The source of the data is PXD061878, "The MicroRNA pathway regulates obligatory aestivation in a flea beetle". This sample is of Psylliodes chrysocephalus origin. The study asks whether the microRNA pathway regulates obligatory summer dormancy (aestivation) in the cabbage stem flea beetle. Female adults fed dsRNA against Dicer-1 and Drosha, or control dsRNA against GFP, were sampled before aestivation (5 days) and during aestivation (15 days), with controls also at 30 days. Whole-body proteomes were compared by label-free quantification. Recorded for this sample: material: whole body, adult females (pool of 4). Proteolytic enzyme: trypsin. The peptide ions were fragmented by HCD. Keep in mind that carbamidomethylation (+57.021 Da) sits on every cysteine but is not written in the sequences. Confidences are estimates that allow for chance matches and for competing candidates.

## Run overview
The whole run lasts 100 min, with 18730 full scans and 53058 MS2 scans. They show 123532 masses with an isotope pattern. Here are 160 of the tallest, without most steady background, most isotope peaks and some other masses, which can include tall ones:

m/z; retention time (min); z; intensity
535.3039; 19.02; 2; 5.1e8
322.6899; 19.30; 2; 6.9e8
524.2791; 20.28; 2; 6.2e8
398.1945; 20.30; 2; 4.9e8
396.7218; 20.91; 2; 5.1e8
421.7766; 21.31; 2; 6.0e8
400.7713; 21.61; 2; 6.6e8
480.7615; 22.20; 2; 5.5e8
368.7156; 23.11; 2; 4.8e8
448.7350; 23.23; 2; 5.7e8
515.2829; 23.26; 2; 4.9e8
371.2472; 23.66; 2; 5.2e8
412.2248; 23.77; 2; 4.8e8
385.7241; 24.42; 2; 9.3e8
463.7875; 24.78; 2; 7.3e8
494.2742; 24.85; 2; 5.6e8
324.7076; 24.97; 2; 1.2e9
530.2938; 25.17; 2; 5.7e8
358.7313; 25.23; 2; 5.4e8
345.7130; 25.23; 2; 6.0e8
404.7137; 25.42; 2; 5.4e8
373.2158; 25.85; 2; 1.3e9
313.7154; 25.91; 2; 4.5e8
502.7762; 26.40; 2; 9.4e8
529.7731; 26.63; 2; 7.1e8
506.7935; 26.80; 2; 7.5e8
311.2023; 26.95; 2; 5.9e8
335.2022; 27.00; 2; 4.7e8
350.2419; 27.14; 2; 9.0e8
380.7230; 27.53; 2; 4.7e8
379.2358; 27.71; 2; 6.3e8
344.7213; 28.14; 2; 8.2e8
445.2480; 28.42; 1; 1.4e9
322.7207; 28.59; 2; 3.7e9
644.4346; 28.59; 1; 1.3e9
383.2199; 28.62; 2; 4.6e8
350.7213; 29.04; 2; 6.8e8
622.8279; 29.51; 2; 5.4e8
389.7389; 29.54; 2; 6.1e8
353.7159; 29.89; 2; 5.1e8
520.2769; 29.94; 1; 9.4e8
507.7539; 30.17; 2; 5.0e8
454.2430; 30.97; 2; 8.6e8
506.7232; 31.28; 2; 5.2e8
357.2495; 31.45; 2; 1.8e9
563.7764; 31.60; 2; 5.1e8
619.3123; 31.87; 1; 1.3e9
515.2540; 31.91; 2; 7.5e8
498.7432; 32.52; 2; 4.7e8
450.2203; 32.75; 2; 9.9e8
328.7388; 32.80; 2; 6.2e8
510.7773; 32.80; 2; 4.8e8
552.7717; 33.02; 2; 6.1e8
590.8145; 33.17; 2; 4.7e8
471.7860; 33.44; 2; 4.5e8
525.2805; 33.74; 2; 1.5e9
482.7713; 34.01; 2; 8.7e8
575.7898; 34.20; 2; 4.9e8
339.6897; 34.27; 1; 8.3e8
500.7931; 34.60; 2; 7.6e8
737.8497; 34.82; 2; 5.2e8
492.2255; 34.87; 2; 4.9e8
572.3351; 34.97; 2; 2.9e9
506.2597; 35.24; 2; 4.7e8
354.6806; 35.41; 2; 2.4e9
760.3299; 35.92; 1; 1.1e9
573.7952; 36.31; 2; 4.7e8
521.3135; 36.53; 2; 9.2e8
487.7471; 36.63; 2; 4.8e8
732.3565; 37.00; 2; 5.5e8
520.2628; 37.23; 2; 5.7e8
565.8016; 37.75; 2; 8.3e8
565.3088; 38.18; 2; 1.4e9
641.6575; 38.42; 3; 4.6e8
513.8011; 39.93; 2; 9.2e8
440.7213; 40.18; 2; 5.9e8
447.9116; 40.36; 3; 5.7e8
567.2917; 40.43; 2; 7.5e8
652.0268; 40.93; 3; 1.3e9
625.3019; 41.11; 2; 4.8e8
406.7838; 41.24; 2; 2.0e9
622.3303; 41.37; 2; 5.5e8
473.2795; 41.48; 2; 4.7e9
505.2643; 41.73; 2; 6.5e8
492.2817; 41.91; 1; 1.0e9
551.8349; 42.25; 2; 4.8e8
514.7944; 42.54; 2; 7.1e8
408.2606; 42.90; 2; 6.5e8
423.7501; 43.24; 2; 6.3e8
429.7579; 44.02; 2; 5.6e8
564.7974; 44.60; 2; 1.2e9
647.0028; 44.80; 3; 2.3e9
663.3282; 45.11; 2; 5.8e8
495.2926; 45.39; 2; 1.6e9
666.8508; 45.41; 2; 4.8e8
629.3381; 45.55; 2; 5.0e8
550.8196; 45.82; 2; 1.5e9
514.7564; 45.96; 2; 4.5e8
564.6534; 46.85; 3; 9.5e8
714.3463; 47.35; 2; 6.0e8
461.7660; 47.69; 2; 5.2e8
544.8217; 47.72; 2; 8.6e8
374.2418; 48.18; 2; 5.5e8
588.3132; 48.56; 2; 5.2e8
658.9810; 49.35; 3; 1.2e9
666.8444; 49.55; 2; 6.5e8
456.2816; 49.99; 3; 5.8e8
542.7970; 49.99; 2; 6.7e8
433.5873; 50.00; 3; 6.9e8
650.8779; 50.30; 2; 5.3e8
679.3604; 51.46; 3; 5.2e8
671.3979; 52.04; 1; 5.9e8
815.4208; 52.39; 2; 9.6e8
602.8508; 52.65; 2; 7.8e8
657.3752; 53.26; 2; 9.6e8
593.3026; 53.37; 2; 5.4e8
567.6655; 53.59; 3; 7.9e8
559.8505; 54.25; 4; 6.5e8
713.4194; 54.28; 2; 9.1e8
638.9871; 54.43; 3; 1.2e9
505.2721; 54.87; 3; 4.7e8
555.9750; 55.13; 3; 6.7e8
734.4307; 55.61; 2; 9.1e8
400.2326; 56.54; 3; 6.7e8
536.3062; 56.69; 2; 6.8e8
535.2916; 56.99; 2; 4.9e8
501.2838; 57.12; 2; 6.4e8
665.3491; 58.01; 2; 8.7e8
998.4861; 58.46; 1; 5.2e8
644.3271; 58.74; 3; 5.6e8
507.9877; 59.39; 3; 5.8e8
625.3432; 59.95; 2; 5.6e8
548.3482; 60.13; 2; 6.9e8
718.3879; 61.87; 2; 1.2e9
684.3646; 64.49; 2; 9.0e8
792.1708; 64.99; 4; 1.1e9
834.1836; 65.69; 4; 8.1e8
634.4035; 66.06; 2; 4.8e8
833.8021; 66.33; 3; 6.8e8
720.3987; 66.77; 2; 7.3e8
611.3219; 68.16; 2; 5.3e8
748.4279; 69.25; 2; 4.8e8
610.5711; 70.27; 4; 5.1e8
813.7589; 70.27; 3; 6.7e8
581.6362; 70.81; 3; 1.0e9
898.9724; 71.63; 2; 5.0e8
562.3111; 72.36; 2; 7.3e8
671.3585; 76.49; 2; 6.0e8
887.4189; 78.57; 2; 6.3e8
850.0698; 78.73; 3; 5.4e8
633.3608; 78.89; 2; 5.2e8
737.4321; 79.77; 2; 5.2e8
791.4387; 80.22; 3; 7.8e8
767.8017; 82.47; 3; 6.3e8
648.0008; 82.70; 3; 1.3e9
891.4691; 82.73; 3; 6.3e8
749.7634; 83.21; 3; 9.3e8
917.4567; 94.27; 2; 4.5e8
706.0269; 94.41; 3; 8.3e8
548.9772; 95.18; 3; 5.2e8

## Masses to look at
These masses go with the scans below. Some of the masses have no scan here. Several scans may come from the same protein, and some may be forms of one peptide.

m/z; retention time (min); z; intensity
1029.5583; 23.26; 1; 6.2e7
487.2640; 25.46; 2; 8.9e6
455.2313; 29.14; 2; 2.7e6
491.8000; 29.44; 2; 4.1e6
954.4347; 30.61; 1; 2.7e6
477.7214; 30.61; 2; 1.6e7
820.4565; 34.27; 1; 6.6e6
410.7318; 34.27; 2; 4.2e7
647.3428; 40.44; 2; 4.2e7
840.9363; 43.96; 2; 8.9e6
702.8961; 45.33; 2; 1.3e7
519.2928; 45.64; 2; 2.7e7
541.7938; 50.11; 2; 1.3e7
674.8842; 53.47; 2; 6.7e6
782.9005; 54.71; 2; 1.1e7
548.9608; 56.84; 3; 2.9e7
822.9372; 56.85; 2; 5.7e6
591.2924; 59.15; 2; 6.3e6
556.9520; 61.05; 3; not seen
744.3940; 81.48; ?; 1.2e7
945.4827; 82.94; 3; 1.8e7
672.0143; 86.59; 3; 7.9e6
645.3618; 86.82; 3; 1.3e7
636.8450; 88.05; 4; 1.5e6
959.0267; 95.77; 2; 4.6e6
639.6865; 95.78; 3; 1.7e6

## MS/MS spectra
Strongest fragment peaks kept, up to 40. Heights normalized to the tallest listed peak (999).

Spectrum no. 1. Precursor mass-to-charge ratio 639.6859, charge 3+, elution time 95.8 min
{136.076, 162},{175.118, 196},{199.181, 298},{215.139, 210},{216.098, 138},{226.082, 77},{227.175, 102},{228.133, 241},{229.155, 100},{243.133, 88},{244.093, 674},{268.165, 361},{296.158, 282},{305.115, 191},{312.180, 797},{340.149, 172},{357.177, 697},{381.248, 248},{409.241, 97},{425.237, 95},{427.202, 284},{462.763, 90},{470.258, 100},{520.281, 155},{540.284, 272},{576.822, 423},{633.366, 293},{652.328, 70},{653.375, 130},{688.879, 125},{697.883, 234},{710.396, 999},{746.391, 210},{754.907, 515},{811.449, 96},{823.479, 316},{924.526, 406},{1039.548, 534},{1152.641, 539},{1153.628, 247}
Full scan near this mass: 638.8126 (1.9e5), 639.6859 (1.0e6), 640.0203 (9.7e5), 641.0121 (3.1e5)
Peaks accounted for:
175.118: y1
312.180: y2
427.202: y3
540.284: y4
653.375: y5
710.396: y6
823.479: y7
924.526: y8
462.763: y8²⁺
1039.548: y9
520.281: y9²⁺
1152.641: y10
576.822: y10²⁺
633.366: y11²⁺
697.883: y12²⁺
754.907: y13²⁺
811.449: y14²⁺
296.158: b3
409.241: b4
652.328: b6
688.879: y12-H2O²⁺
746.391: y13-NH3²⁺
268.165: a3
381.248: a4
199.181: int. II-CO
215.139: int. TL
216.098: int. NE-CO
226.082: int. NE-H2O
227.175: int. II
228.133: int. IN
243.133: int. EI
244.093: int. NE
357.177: int. INE
470.258: int. IINE
Candidate: [Gln->pyro-Glu]-QAIINEILDTLGLLDHR (0.99)

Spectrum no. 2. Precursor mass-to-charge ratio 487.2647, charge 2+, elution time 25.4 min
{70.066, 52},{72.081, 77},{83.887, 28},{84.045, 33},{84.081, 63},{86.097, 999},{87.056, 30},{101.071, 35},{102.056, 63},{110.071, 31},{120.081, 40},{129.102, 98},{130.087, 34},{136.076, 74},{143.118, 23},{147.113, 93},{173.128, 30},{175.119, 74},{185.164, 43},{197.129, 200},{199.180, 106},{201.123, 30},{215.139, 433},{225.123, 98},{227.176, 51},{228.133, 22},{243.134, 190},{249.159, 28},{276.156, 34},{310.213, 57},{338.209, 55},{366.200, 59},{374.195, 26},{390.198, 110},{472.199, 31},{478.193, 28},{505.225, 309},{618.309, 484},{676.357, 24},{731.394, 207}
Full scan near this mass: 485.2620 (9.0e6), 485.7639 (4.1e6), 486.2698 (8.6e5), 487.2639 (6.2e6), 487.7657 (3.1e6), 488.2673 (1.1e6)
Peaks accounted for:
147.113: y1
276.156: y2
390.198: y3
505.225: y4
618.309: y5
731.394: y6
366.200: y6²⁺
243.134: b2
129.102: y1-H2O
130.087: y1-NH3
225.123: b2-H2O
338.209: b3-H2O
102.056: a1
215.139: a2
199.180: int. LI-CO
227.176: int. LI
84.045: E-H2O immonium
84.081: K-NH3 immonium
86.097: L/I immonium
87.056: N immonium
Candidate: ELILDNEK (0.99)

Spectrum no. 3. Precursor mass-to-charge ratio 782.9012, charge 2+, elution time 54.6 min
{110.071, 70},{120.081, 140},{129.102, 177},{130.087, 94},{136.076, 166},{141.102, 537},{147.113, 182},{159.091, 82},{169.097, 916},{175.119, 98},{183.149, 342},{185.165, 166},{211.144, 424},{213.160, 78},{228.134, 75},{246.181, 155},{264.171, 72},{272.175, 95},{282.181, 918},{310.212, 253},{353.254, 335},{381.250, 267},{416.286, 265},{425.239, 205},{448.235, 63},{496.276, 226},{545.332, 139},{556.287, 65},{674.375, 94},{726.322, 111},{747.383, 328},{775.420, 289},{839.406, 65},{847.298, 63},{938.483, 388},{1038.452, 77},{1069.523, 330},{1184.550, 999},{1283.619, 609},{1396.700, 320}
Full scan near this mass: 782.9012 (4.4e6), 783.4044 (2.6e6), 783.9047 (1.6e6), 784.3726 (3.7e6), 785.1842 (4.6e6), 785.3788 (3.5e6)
Peaks accounted for:
147.113: y1
246.181: y2
416.286: y4
545.332: y5
674.375: y6
775.420: y7
938.483: y8
1069.523: y9
1184.550: y10
1283.619: y11
1396.700: y12
747.383: y13²⁺
169.097: b2
282.181: b3
381.250: b4
496.276: b5
129.102: y1-H2O
130.087: y1-NH3
264.171: b3-H2O
141.102: a2
353.254: a4
183.149: int. PL-CO
185.165: int. LV-CO
211.144: int. PL
213.160: int. LV
310.212: int. PLV
425.239: int. PLVD
136.076: Y immonium
Candidate: APLVDMYTEEGLVK (0.99)

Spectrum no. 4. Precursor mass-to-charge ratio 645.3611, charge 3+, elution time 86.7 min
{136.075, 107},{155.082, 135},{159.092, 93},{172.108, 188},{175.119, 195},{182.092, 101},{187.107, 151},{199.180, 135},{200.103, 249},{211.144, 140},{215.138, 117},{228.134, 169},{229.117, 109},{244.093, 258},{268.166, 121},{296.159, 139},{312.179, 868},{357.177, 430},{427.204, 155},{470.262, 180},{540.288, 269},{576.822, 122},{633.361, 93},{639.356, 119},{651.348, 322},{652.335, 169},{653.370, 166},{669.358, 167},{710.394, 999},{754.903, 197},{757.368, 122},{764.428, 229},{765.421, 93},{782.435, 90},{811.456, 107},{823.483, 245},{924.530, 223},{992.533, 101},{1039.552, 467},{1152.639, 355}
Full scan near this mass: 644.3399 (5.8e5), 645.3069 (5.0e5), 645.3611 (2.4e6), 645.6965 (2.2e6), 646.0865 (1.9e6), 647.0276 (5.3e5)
Relative to scan 1, this peptide measures about 17.03 Da heavier. The peaks in common include that scan's y7, y8, y9, y10, y10²⁺, y11²⁺, y13²⁺ and y14²⁺. Moved by the same mass: that scan's b6 to 669.358.
Peaks accounted for:
175.119: y1
312.179: y2
427.204: y3
540.288: y4
653.370: y5
710.394: y6
823.483: y7
924.530: y8
1039.552: y9
1152.639: y10
576.822: y10²⁺
633.361: y11²⁺
754.903: y13²⁺
811.456: y14²⁺
200.103: b2
669.358: b6
782.435: b7
182.092: b2-H2O
296.159: b3-NH3
651.348: b6-H2O
652.335: b6-NH3
764.428: b7-H2O
765.421: b7-NH3
992.533: b9-H2O
172.108: a2
639.356: parent-H2O³⁺
215.138: int. TL
228.134: int. IN
229.117: int. LD
244.093: int. NE
357.177: int. INE
470.262: int. IINE
Candidate: QAIINEILDTLGLLDHR (0.99)

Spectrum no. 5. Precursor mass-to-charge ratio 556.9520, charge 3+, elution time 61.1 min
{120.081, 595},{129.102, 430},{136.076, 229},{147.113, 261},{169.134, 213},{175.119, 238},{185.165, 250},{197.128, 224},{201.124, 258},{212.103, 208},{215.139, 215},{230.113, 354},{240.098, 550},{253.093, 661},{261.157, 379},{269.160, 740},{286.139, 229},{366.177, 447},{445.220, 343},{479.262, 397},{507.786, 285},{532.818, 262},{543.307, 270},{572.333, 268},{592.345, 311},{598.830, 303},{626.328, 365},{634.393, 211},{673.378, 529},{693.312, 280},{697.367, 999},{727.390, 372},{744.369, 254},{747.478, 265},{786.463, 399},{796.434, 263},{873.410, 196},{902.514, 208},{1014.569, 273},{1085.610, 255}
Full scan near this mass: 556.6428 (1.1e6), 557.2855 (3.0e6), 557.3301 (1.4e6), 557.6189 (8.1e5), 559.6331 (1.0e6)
Peaks accounted for:
269.160: y2
744.369: y6
873.410: y7
626.328: b5
697.367: b6
796.434: b7
286.139: int. DVA
120.081: F immonium
Candidate: KPWDVAVENDFVHL (0.90)

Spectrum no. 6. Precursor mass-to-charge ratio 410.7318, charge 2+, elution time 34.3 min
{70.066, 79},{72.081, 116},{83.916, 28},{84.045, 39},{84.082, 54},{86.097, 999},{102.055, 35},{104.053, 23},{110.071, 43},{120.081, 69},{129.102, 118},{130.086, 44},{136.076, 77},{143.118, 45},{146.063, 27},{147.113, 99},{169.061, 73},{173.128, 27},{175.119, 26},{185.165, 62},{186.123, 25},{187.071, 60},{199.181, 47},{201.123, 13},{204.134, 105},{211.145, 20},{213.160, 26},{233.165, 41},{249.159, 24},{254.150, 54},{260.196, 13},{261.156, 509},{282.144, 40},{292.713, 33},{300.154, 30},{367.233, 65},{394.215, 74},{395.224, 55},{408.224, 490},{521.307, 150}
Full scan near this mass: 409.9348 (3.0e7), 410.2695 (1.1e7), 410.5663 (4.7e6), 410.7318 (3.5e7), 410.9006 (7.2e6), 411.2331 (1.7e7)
Peaks accounted for:
147.113: y1
204.134: y2
261.156: y3
408.224: y4
521.307: y5
187.071: b2
300.154: b3
129.102: y1-H2O
130.086: y1-NH3
186.123: y2-H2O
169.061: b2-H2O
282.144: b3-H2O
395.224: b4-H2O
102.055: a1
84.045: E-H2O immonium
84.082: K-NH3 immonium
86.097: L/I immonium
120.081: F immonium
Candidate: EGLLFGGK (0.99)

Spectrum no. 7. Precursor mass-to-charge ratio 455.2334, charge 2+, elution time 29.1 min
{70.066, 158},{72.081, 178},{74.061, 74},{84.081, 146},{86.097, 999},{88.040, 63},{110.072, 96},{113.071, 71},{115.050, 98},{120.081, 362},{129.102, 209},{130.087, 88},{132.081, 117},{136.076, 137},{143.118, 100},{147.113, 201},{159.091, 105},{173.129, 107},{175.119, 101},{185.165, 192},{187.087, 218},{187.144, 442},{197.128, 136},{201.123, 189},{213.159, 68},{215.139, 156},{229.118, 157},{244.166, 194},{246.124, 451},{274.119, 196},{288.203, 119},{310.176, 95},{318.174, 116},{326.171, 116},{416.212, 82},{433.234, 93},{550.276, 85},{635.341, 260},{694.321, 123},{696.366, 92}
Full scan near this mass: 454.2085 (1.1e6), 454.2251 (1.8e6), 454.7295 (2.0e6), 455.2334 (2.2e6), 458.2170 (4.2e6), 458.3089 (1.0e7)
Peaks accounted for:
147.113: y1
310.176: y2
635.341: y5
318.174: y5²⁺
274.119: b2
129.102: y1-H2O
130.087: y1-NH3
246.124: a2
326.171: int. PVE
70.066: P immonium
72.081: V immonium
84.081: K-NH3 immonium
136.076: Y immonium
159.091: W immonium
Candidate: SWPVEYK isolated at M+1 (0.90)

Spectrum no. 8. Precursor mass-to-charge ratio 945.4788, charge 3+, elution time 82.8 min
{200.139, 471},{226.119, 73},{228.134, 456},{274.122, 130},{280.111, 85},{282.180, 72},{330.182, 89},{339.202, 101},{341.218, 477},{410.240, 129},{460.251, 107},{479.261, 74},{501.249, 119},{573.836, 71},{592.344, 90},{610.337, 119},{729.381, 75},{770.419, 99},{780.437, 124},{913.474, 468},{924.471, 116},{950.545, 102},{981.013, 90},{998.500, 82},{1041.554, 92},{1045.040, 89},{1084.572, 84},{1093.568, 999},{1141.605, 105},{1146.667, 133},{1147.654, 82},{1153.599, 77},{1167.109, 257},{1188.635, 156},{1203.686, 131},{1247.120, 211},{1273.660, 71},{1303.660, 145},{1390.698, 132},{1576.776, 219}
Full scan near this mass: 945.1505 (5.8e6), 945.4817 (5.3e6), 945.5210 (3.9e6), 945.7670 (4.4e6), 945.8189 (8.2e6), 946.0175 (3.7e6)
Peaks accounted for:
460.251: y4
913.474: y8
1188.635: y10
1303.660: y11
1390.698: y12
1576.776: y13
924.471: y16²⁺
981.013: y17²⁺
1045.040: y19²⁺
1093.568: y20²⁺
1167.109: y21²⁺
1247.120: y22²⁺
228.134: b2
341.218: b3
501.249: b4
1084.572: y20-H2O²⁺
200.139: a2
226.119: int. PQ
274.122: int. LC
339.202: int. PGAL
Candidate: NLLCFPGALGTIWSDFKPQVEGLDR isolated at M+1 (0.99)

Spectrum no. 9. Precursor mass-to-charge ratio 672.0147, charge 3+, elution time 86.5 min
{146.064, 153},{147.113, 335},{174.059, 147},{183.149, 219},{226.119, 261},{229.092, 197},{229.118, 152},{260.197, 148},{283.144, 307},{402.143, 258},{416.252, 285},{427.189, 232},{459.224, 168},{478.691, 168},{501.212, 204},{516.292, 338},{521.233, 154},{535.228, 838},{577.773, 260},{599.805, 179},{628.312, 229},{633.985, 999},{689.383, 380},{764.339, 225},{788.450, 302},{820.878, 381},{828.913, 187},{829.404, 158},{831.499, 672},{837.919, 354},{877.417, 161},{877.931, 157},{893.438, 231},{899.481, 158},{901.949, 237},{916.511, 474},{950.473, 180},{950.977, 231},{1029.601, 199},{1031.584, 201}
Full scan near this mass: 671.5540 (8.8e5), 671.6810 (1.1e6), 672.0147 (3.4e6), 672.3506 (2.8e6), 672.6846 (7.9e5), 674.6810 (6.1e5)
Peaks accounted for:
147.113: y1
689.383: y6
788.450: y7
916.511: y8
1029.601: y9
174.059: b1
402.143: b3
501.212: b4
899.481: y8-NH3
146.064: a1
Candidate: [Acetyl]-MNNVEQNLLQVTQAIEK (0.98)

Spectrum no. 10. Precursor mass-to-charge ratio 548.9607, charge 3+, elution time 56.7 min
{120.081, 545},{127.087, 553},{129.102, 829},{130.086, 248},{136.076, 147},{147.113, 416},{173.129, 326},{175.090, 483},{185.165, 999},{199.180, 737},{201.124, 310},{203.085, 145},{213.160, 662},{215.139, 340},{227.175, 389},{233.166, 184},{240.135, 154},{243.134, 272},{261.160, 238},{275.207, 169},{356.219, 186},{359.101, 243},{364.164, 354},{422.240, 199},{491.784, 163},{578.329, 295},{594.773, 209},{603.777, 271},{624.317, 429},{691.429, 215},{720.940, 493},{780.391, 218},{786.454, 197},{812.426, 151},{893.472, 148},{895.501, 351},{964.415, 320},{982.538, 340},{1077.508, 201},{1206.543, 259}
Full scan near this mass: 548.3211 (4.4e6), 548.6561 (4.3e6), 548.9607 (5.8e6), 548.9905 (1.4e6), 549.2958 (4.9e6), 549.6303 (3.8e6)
Peaks accounted for:
147.113: y1
964.415: y8
1077.508: y9
1206.543: y10
603.777: y10²⁺
213.160: b2
129.102: y1-H2O
130.086: y1-NH3
594.773: y10-H2O²⁺
185.165: a2
356.219: int. LIE
120.081: F immonium
Candidate: VLLIELSGEHFEMK (0.90)

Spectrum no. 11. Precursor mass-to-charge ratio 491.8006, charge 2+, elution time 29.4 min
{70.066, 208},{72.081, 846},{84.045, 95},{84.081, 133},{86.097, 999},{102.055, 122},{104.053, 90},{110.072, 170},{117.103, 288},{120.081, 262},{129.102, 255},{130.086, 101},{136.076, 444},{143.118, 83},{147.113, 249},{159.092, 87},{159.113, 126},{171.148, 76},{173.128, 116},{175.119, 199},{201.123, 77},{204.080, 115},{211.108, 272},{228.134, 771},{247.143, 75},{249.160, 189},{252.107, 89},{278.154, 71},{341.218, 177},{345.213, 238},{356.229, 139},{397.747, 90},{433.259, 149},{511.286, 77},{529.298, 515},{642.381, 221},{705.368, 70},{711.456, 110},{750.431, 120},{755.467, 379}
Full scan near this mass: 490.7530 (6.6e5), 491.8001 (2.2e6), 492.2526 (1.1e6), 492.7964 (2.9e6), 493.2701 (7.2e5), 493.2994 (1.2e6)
Peaks accounted for:
147.113: y1
345.213: y3
529.298: y5
642.381: y6
755.467: y7
228.134: b2
341.218: b3
129.102: y1-H2O
130.086: y1-NH3
511.286: y5-H2O
433.259: y8-H2O²⁺
211.108: b2-NH3
70.066: P immonium
72.081: V immonium
84.045: Q-NH3 immonium
84.081: K-NH3 immonium
86.097: L/I immonium
Candidate: VQILPSPTK (0.99)

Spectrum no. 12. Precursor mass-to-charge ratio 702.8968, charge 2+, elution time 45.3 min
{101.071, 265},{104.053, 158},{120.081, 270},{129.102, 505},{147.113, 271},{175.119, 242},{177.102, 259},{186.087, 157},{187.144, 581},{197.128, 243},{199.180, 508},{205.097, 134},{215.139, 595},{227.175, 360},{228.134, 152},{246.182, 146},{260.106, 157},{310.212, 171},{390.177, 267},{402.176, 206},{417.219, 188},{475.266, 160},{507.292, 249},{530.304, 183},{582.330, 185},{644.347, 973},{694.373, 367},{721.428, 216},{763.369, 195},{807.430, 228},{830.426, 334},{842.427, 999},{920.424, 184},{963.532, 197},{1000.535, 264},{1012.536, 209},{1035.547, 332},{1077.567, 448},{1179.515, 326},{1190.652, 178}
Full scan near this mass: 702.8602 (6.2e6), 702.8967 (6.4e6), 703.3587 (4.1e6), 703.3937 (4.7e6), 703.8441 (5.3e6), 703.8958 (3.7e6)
Peaks accounted for:
147.113: y1
246.182: y2
507.292: y4
721.428: y6
963.532: y8
1077.567: y9
1190.652: y10
215.139: b2
1012.536: b9
129.102: y1-H2O
197.128: b2-H2O
310.212: b3-H2O
187.144: a2
101.071: Q immonium
120.081: F immonium
Candidate: ITINNQTINFVK (0.99)

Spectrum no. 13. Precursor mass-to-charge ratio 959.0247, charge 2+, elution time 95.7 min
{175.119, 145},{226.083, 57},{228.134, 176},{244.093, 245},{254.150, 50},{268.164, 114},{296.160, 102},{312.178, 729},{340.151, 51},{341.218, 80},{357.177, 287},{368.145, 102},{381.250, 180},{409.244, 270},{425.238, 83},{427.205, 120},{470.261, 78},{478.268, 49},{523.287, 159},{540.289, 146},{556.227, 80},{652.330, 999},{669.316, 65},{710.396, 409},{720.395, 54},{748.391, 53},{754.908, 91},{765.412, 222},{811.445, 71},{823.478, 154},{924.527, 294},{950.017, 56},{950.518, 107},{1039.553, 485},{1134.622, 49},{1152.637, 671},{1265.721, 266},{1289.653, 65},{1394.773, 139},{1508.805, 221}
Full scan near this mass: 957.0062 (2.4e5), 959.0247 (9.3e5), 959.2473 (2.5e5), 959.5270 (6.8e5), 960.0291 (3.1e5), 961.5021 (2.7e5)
Same neutral mass as scan 1, at another charge and at about the same time. The peaks in common include that scan's y4, y6, y7, y8, y9, y10, y13²⁺ and y14²⁺.
Peaks accounted for:
175.119: y1
312.178: y2
427.205: y3
540.289: y4
710.396: y6
823.478: y7
924.527: y8
1039.553: y9
1152.637: y10
1265.721: y11
1394.773: y12
1508.805: y13
754.908: y13²⁺
811.445: y14²⁺
296.160: b3
409.244: b4
523.287: b5
652.330: b6
765.412: b7
1134.622: y10-H2O
748.391: b7-NH3
268.164: a3
381.250: a4
950.017: parent-H2O²⁺
950.518: parent-NH3²⁺
226.083: int. NE-H2O
228.134: int. IN
244.093: int. NE
341.218: int. IIN
357.177: int. INE
470.261: int. IINE
Candidate: [Gln->pyro-Glu]-QAIINEILDTLGLLDHR (0.99)

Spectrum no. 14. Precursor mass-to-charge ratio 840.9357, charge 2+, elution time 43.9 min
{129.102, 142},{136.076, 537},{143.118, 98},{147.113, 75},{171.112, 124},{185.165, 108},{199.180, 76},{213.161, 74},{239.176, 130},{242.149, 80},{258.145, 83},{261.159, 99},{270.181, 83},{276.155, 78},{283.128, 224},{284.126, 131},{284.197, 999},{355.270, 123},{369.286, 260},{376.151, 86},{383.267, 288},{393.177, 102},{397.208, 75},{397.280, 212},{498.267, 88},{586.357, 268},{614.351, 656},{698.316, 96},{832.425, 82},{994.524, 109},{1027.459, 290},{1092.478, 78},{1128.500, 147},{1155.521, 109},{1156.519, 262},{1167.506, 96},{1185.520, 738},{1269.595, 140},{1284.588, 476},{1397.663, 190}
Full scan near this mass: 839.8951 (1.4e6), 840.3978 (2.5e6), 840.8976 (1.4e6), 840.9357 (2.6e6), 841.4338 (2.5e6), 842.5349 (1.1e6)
Peaks accounted for:
147.113: y1
276.155: y2
698.316: y5
1027.459: y9
1128.500: y10
1185.520: y11
1284.588: y12
1397.663: y13
171.112: b2
284.197: b3
397.280: b4
129.102: y1-H2O
258.145: y2-H2O
1167.506: y11-H2O
143.118: a2
369.286: a4
832.425: parent-NH3²⁺
185.165: int. IV-CO
213.161: int. IV
270.181: int. IVG
383.267: int. GLIV
136.076: Y immonium
Candidate: IGLIVGTGSNACYVEK (0.95)

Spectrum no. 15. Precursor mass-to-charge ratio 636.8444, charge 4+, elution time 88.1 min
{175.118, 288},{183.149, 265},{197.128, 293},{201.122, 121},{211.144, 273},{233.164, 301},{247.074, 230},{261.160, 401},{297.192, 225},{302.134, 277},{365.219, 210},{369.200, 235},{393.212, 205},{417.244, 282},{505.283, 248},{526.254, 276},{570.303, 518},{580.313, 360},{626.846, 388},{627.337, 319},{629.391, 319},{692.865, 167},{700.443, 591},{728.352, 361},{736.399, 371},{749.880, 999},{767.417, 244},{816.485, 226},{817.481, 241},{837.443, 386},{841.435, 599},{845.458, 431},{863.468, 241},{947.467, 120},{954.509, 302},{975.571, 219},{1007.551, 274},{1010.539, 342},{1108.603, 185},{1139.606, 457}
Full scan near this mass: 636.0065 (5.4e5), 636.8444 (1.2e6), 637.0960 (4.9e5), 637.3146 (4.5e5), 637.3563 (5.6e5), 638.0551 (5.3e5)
Peaks accounted for:
175.118: y1
417.244: y3
580.313: y4
736.399: y6
837.443: y7
1007.551: y9
1108.603: y10
767.417: y14²⁺
211.144: b2
863.468: b8
1010.539: b9
845.458: b8-H2O
183.149: a2
Candidate: LPLGFTFSFPLSQTGLTVGYLER isolated at M+1 (0.90)

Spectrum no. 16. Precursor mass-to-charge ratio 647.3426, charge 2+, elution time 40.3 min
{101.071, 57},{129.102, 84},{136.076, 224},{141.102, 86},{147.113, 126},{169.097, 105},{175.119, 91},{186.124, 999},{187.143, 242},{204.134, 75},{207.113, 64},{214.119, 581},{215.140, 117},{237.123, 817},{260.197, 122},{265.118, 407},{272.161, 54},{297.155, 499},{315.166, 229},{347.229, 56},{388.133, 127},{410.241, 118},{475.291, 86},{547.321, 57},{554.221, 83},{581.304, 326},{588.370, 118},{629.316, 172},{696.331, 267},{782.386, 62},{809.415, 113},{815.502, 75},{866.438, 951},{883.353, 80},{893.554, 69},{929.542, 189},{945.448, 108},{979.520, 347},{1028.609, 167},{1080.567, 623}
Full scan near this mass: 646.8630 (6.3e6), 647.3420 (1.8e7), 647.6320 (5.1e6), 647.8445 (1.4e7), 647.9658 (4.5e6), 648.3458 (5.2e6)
Peaks accounted for:
175.119: y1
581.304: y5
696.331: y6
809.415: y7
866.438: y8
979.520: y9
1080.567: y10
214.119: b2
315.166: b3
297.155: b3-H2O
410.241: b4-H2O
186.124: a2
187.143: int. TI-CO
215.140: int. TI
272.161: int. TIG
136.076: Y immonium
Candidate: NVTIGIDGSVYR (0.99)
Probably mixed in: DHSDVSNQLYACYAIGK (3+, m/z 647.63): y1 147.113, y2 204.134, b5 554.221, y7 782.386, b8 883.353, y8 945.448

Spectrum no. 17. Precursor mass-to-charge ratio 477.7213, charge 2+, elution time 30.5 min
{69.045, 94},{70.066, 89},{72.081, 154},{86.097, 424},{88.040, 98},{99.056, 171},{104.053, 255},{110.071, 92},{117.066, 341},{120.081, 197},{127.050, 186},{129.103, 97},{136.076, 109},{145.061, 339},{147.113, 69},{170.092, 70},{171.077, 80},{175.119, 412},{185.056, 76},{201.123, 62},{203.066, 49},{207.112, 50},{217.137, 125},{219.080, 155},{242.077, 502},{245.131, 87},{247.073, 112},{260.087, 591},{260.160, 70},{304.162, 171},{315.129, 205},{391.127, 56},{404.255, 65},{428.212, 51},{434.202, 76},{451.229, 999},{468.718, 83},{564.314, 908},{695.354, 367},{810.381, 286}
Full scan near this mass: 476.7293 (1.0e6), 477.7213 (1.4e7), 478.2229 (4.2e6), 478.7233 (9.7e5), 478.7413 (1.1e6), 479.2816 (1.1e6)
Peaks accounted for:
175.119: y1
304.162: y2
451.229: y3
564.314: y4
695.354: y5
810.381: y6
145.061: b2
260.087: b3
391.127: b4
434.202: y3-NH3
127.050: b2-H2O
242.077: b3-H2O
117.066: a2
468.718: parent-H2O²⁺
185.056: int. SD-H2O
203.066: int. SD
217.137: int. ML-CO
219.080: int. DM-CO
245.131: int. ML
247.073: int. DM
86.097: L/I immonium
88.040: D immonium
104.053: M immonium
120.081: F immonium
Candidate: GSDMLFER (0.99)

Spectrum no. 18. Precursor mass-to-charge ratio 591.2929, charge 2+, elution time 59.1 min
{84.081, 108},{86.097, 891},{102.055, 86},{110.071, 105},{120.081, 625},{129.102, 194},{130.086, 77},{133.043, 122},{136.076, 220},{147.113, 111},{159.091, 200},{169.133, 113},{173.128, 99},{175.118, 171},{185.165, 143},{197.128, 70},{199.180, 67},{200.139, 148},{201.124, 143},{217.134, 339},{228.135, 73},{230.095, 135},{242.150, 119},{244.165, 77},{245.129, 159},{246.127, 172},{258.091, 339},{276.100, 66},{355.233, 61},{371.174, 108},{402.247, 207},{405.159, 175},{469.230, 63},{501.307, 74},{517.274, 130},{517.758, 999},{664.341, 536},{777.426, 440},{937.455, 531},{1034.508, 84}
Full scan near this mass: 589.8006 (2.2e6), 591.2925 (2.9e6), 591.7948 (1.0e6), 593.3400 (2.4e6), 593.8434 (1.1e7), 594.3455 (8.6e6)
Peaks accounted for:
175.118: y1
402.247: y3
517.274: y4
664.341: y5
777.426: y6
937.455: y7
469.230: y7²⁺
1034.508: y8
517.758: y8²⁺
245.129: b2
405.159: b3
217.134: a2
200.139: int. NL-CO
228.135: int. NL
230.095: int. PC-CO
258.091: int. PC
371.174: int. PCI
86.097: L/I immonium
120.081: F immonium
133.043: C(cam) immonium
Candidate: FPCIFDNLR (0.99)

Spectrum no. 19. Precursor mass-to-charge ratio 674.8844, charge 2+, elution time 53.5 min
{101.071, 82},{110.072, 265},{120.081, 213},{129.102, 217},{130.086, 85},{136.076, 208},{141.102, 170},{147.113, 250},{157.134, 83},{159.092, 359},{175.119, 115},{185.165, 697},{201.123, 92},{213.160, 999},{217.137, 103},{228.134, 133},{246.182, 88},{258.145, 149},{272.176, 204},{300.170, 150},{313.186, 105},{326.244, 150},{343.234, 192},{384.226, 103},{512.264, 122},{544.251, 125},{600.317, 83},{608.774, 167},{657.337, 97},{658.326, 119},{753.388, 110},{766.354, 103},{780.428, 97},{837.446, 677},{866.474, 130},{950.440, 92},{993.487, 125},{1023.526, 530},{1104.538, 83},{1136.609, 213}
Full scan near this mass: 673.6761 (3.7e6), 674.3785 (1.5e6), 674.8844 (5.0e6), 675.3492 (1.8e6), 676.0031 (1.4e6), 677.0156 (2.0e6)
Peaks accounted for:
147.113: y1
246.182: y2
780.428: y7
837.446: y8
1023.526: y9
512.264: y9²⁺
1136.609: y10
213.160: b2
326.244: b3
129.102: y1-H2O
130.086: y1-NH3
185.165: a2
272.176: int. IW-CO
300.170: int. IW
136.076: Y immonium
159.092: W immonium
Candidate: LVIWGANSYVVK (0.99)

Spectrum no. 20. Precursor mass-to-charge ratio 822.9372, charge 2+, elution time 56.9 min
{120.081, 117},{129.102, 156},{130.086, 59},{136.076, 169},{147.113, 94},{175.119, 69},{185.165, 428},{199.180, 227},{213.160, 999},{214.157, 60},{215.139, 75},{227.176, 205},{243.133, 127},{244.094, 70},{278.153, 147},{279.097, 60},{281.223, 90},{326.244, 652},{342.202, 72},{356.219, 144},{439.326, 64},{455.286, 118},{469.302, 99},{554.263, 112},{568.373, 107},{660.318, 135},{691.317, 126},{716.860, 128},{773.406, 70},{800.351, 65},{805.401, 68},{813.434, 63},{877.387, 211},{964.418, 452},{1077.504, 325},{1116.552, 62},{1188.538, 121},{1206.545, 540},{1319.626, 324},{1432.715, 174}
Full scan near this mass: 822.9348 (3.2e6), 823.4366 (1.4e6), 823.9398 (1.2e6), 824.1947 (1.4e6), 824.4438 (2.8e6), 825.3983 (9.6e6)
Same neutral mass as scan 10, in a different charge state and at about the same time. Recurring here: scan 10's b2, y1, y8, y9 and y10.
Peaks accounted for:
147.113: y1
278.153: y2
554.263: y4
691.317: y5
877.387: y7
964.418: y8
1077.504: y9
1206.545: y10
1319.626: y11
660.318: y11²⁺
1432.715: y12
716.860: y12²⁺
773.406: y13²⁺
213.160: b2
326.244: b3
439.326: b4
568.373: b5
129.102: y1-H2O
130.086: y1-NH3
1188.538: y10-H2O
185.165: a2
199.180: int. LL-CO
215.139: int. IE-CO
227.176: int. LL
243.133: int. IE
356.219: int. LIE
469.302: int. LLIE
120.081: F immonium
Candidate: VLLIELSGEHFEMK (0.99)

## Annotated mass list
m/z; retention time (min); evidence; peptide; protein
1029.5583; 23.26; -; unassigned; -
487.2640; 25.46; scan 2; ELILDNEK; Phosphotransferase (A0A9P0GGU0)
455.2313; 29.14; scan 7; SWPVEYK isolated at M+1; Uncharacterized protein (A0A9P0CJW2)
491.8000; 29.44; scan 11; VQILPSPTK; ABC transporter domain-containing protein (A0A9P0CNL7)
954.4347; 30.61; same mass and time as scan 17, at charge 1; GSDMLFER; Phosphotransferase (A0A9P0GGU0)
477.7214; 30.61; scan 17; GSDMLFER; Phosphotransferase (A0A9P0GGU0)
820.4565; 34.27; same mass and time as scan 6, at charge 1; EGLLFGGK; Phosphotransferase (A0A9P0GGU0)
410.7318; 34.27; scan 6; EGLLFGGK; Phosphotransferase (A0A9P0GGU0)
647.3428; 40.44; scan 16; NVTIGIDGSVYR; Phosphotransferase (A0A9P0GGU0)
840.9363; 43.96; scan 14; IGLIVGTGSNACYVEK; Phosphotransferase (A0A9P0GGU0)
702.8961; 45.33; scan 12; ITINNQTINFVK; AB hydrolase-1 domain-containing protein (A0A9P0D9W1)
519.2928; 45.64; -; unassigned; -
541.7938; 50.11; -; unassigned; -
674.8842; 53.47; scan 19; LVIWGANSYVVK; AB hydrolase-1 domain-containing protein (A0A9P0D9W1)
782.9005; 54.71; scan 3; APLVDMYTEEGLVK; AB hydrolase-1 domain-containing protein (A0A9P0D9W1)
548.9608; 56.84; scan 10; VLLIELSGEHFEMK; Phosphotransferase (A0A9P0GGU0)
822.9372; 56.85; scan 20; VLLIELSGEHFEMK; Phosphotransferase (A0A9P0GGU0)
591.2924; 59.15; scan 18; FPCIFDNLR; Uncharacterized protein (A0A9P0CJW2)
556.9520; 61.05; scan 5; KPWDVAVENDFVHL; Uncharacterized protein (A0A9P0CJW2)
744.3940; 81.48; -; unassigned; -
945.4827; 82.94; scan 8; NLLCFPGALGTIWSDFKPQVEGLDR isolated at M+1; AB hydrolase-1 domain-containing protein (A0A9P0D9W1)
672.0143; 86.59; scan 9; [Acetyl]-MNNVEQNLLQVTQAIEK; Thioredoxin domain-containing protein 9 (A0A9P0D834)
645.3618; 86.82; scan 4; QAIINEILDTLGLLDHR; ABC transporter domain-containing protein (A0A9P0CNL7)
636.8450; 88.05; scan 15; LPLGFTFSFPLSQTGLTVGYLER isolated at M+1; Phosphotransferase (A0A9P0GGU0)
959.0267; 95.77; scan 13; [Gln->pyro-Glu]-QAIINEILDTLGLLDHR; ABC transporter domain-containing protein (A0A9P0CNL7)
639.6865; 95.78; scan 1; [Gln->pyro-Glu]-QAIINEILDTLGLLDHR; ABC transporter domain-containing protein (A0A9P0CNL7)

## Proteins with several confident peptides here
- Scans 1, 4, 11 and 13: 2 peptides of ABC transporter domain-containing protein (PSYICH_LOCUS3900, A0A9P0CNL7). These scans cover residues 16-24 and 150-166 of its 670 residues.
- Scans 2, 6, 10, 14, 15, 16, 17 and 20: 7 peptides of Phosphotransferase (PSYICH_LOCUS10601, A0A9P0GGU0). These scans cover residues 27-34, 91-104, 144-166, 222-237, 315-330 and 402-413 of its 466 residues.
- Scans 3, 8, 12 and 19: 4 peptides of AB hydrolase-1 domain-containing protein (PSYICH_LOCUS13468, A0A9P0D9W1). These scans cover residues 36-47, 54-78, 151-162 and 183-196 of its 283 residues.
- Scans 5, 7 and 18: 3 peptides of Uncharacterized protein (PSYICH_LOCUS1011, A0A9P0CJW2). These scans cover residues 134-140, 421-429 and 516-529 of its 529 residues.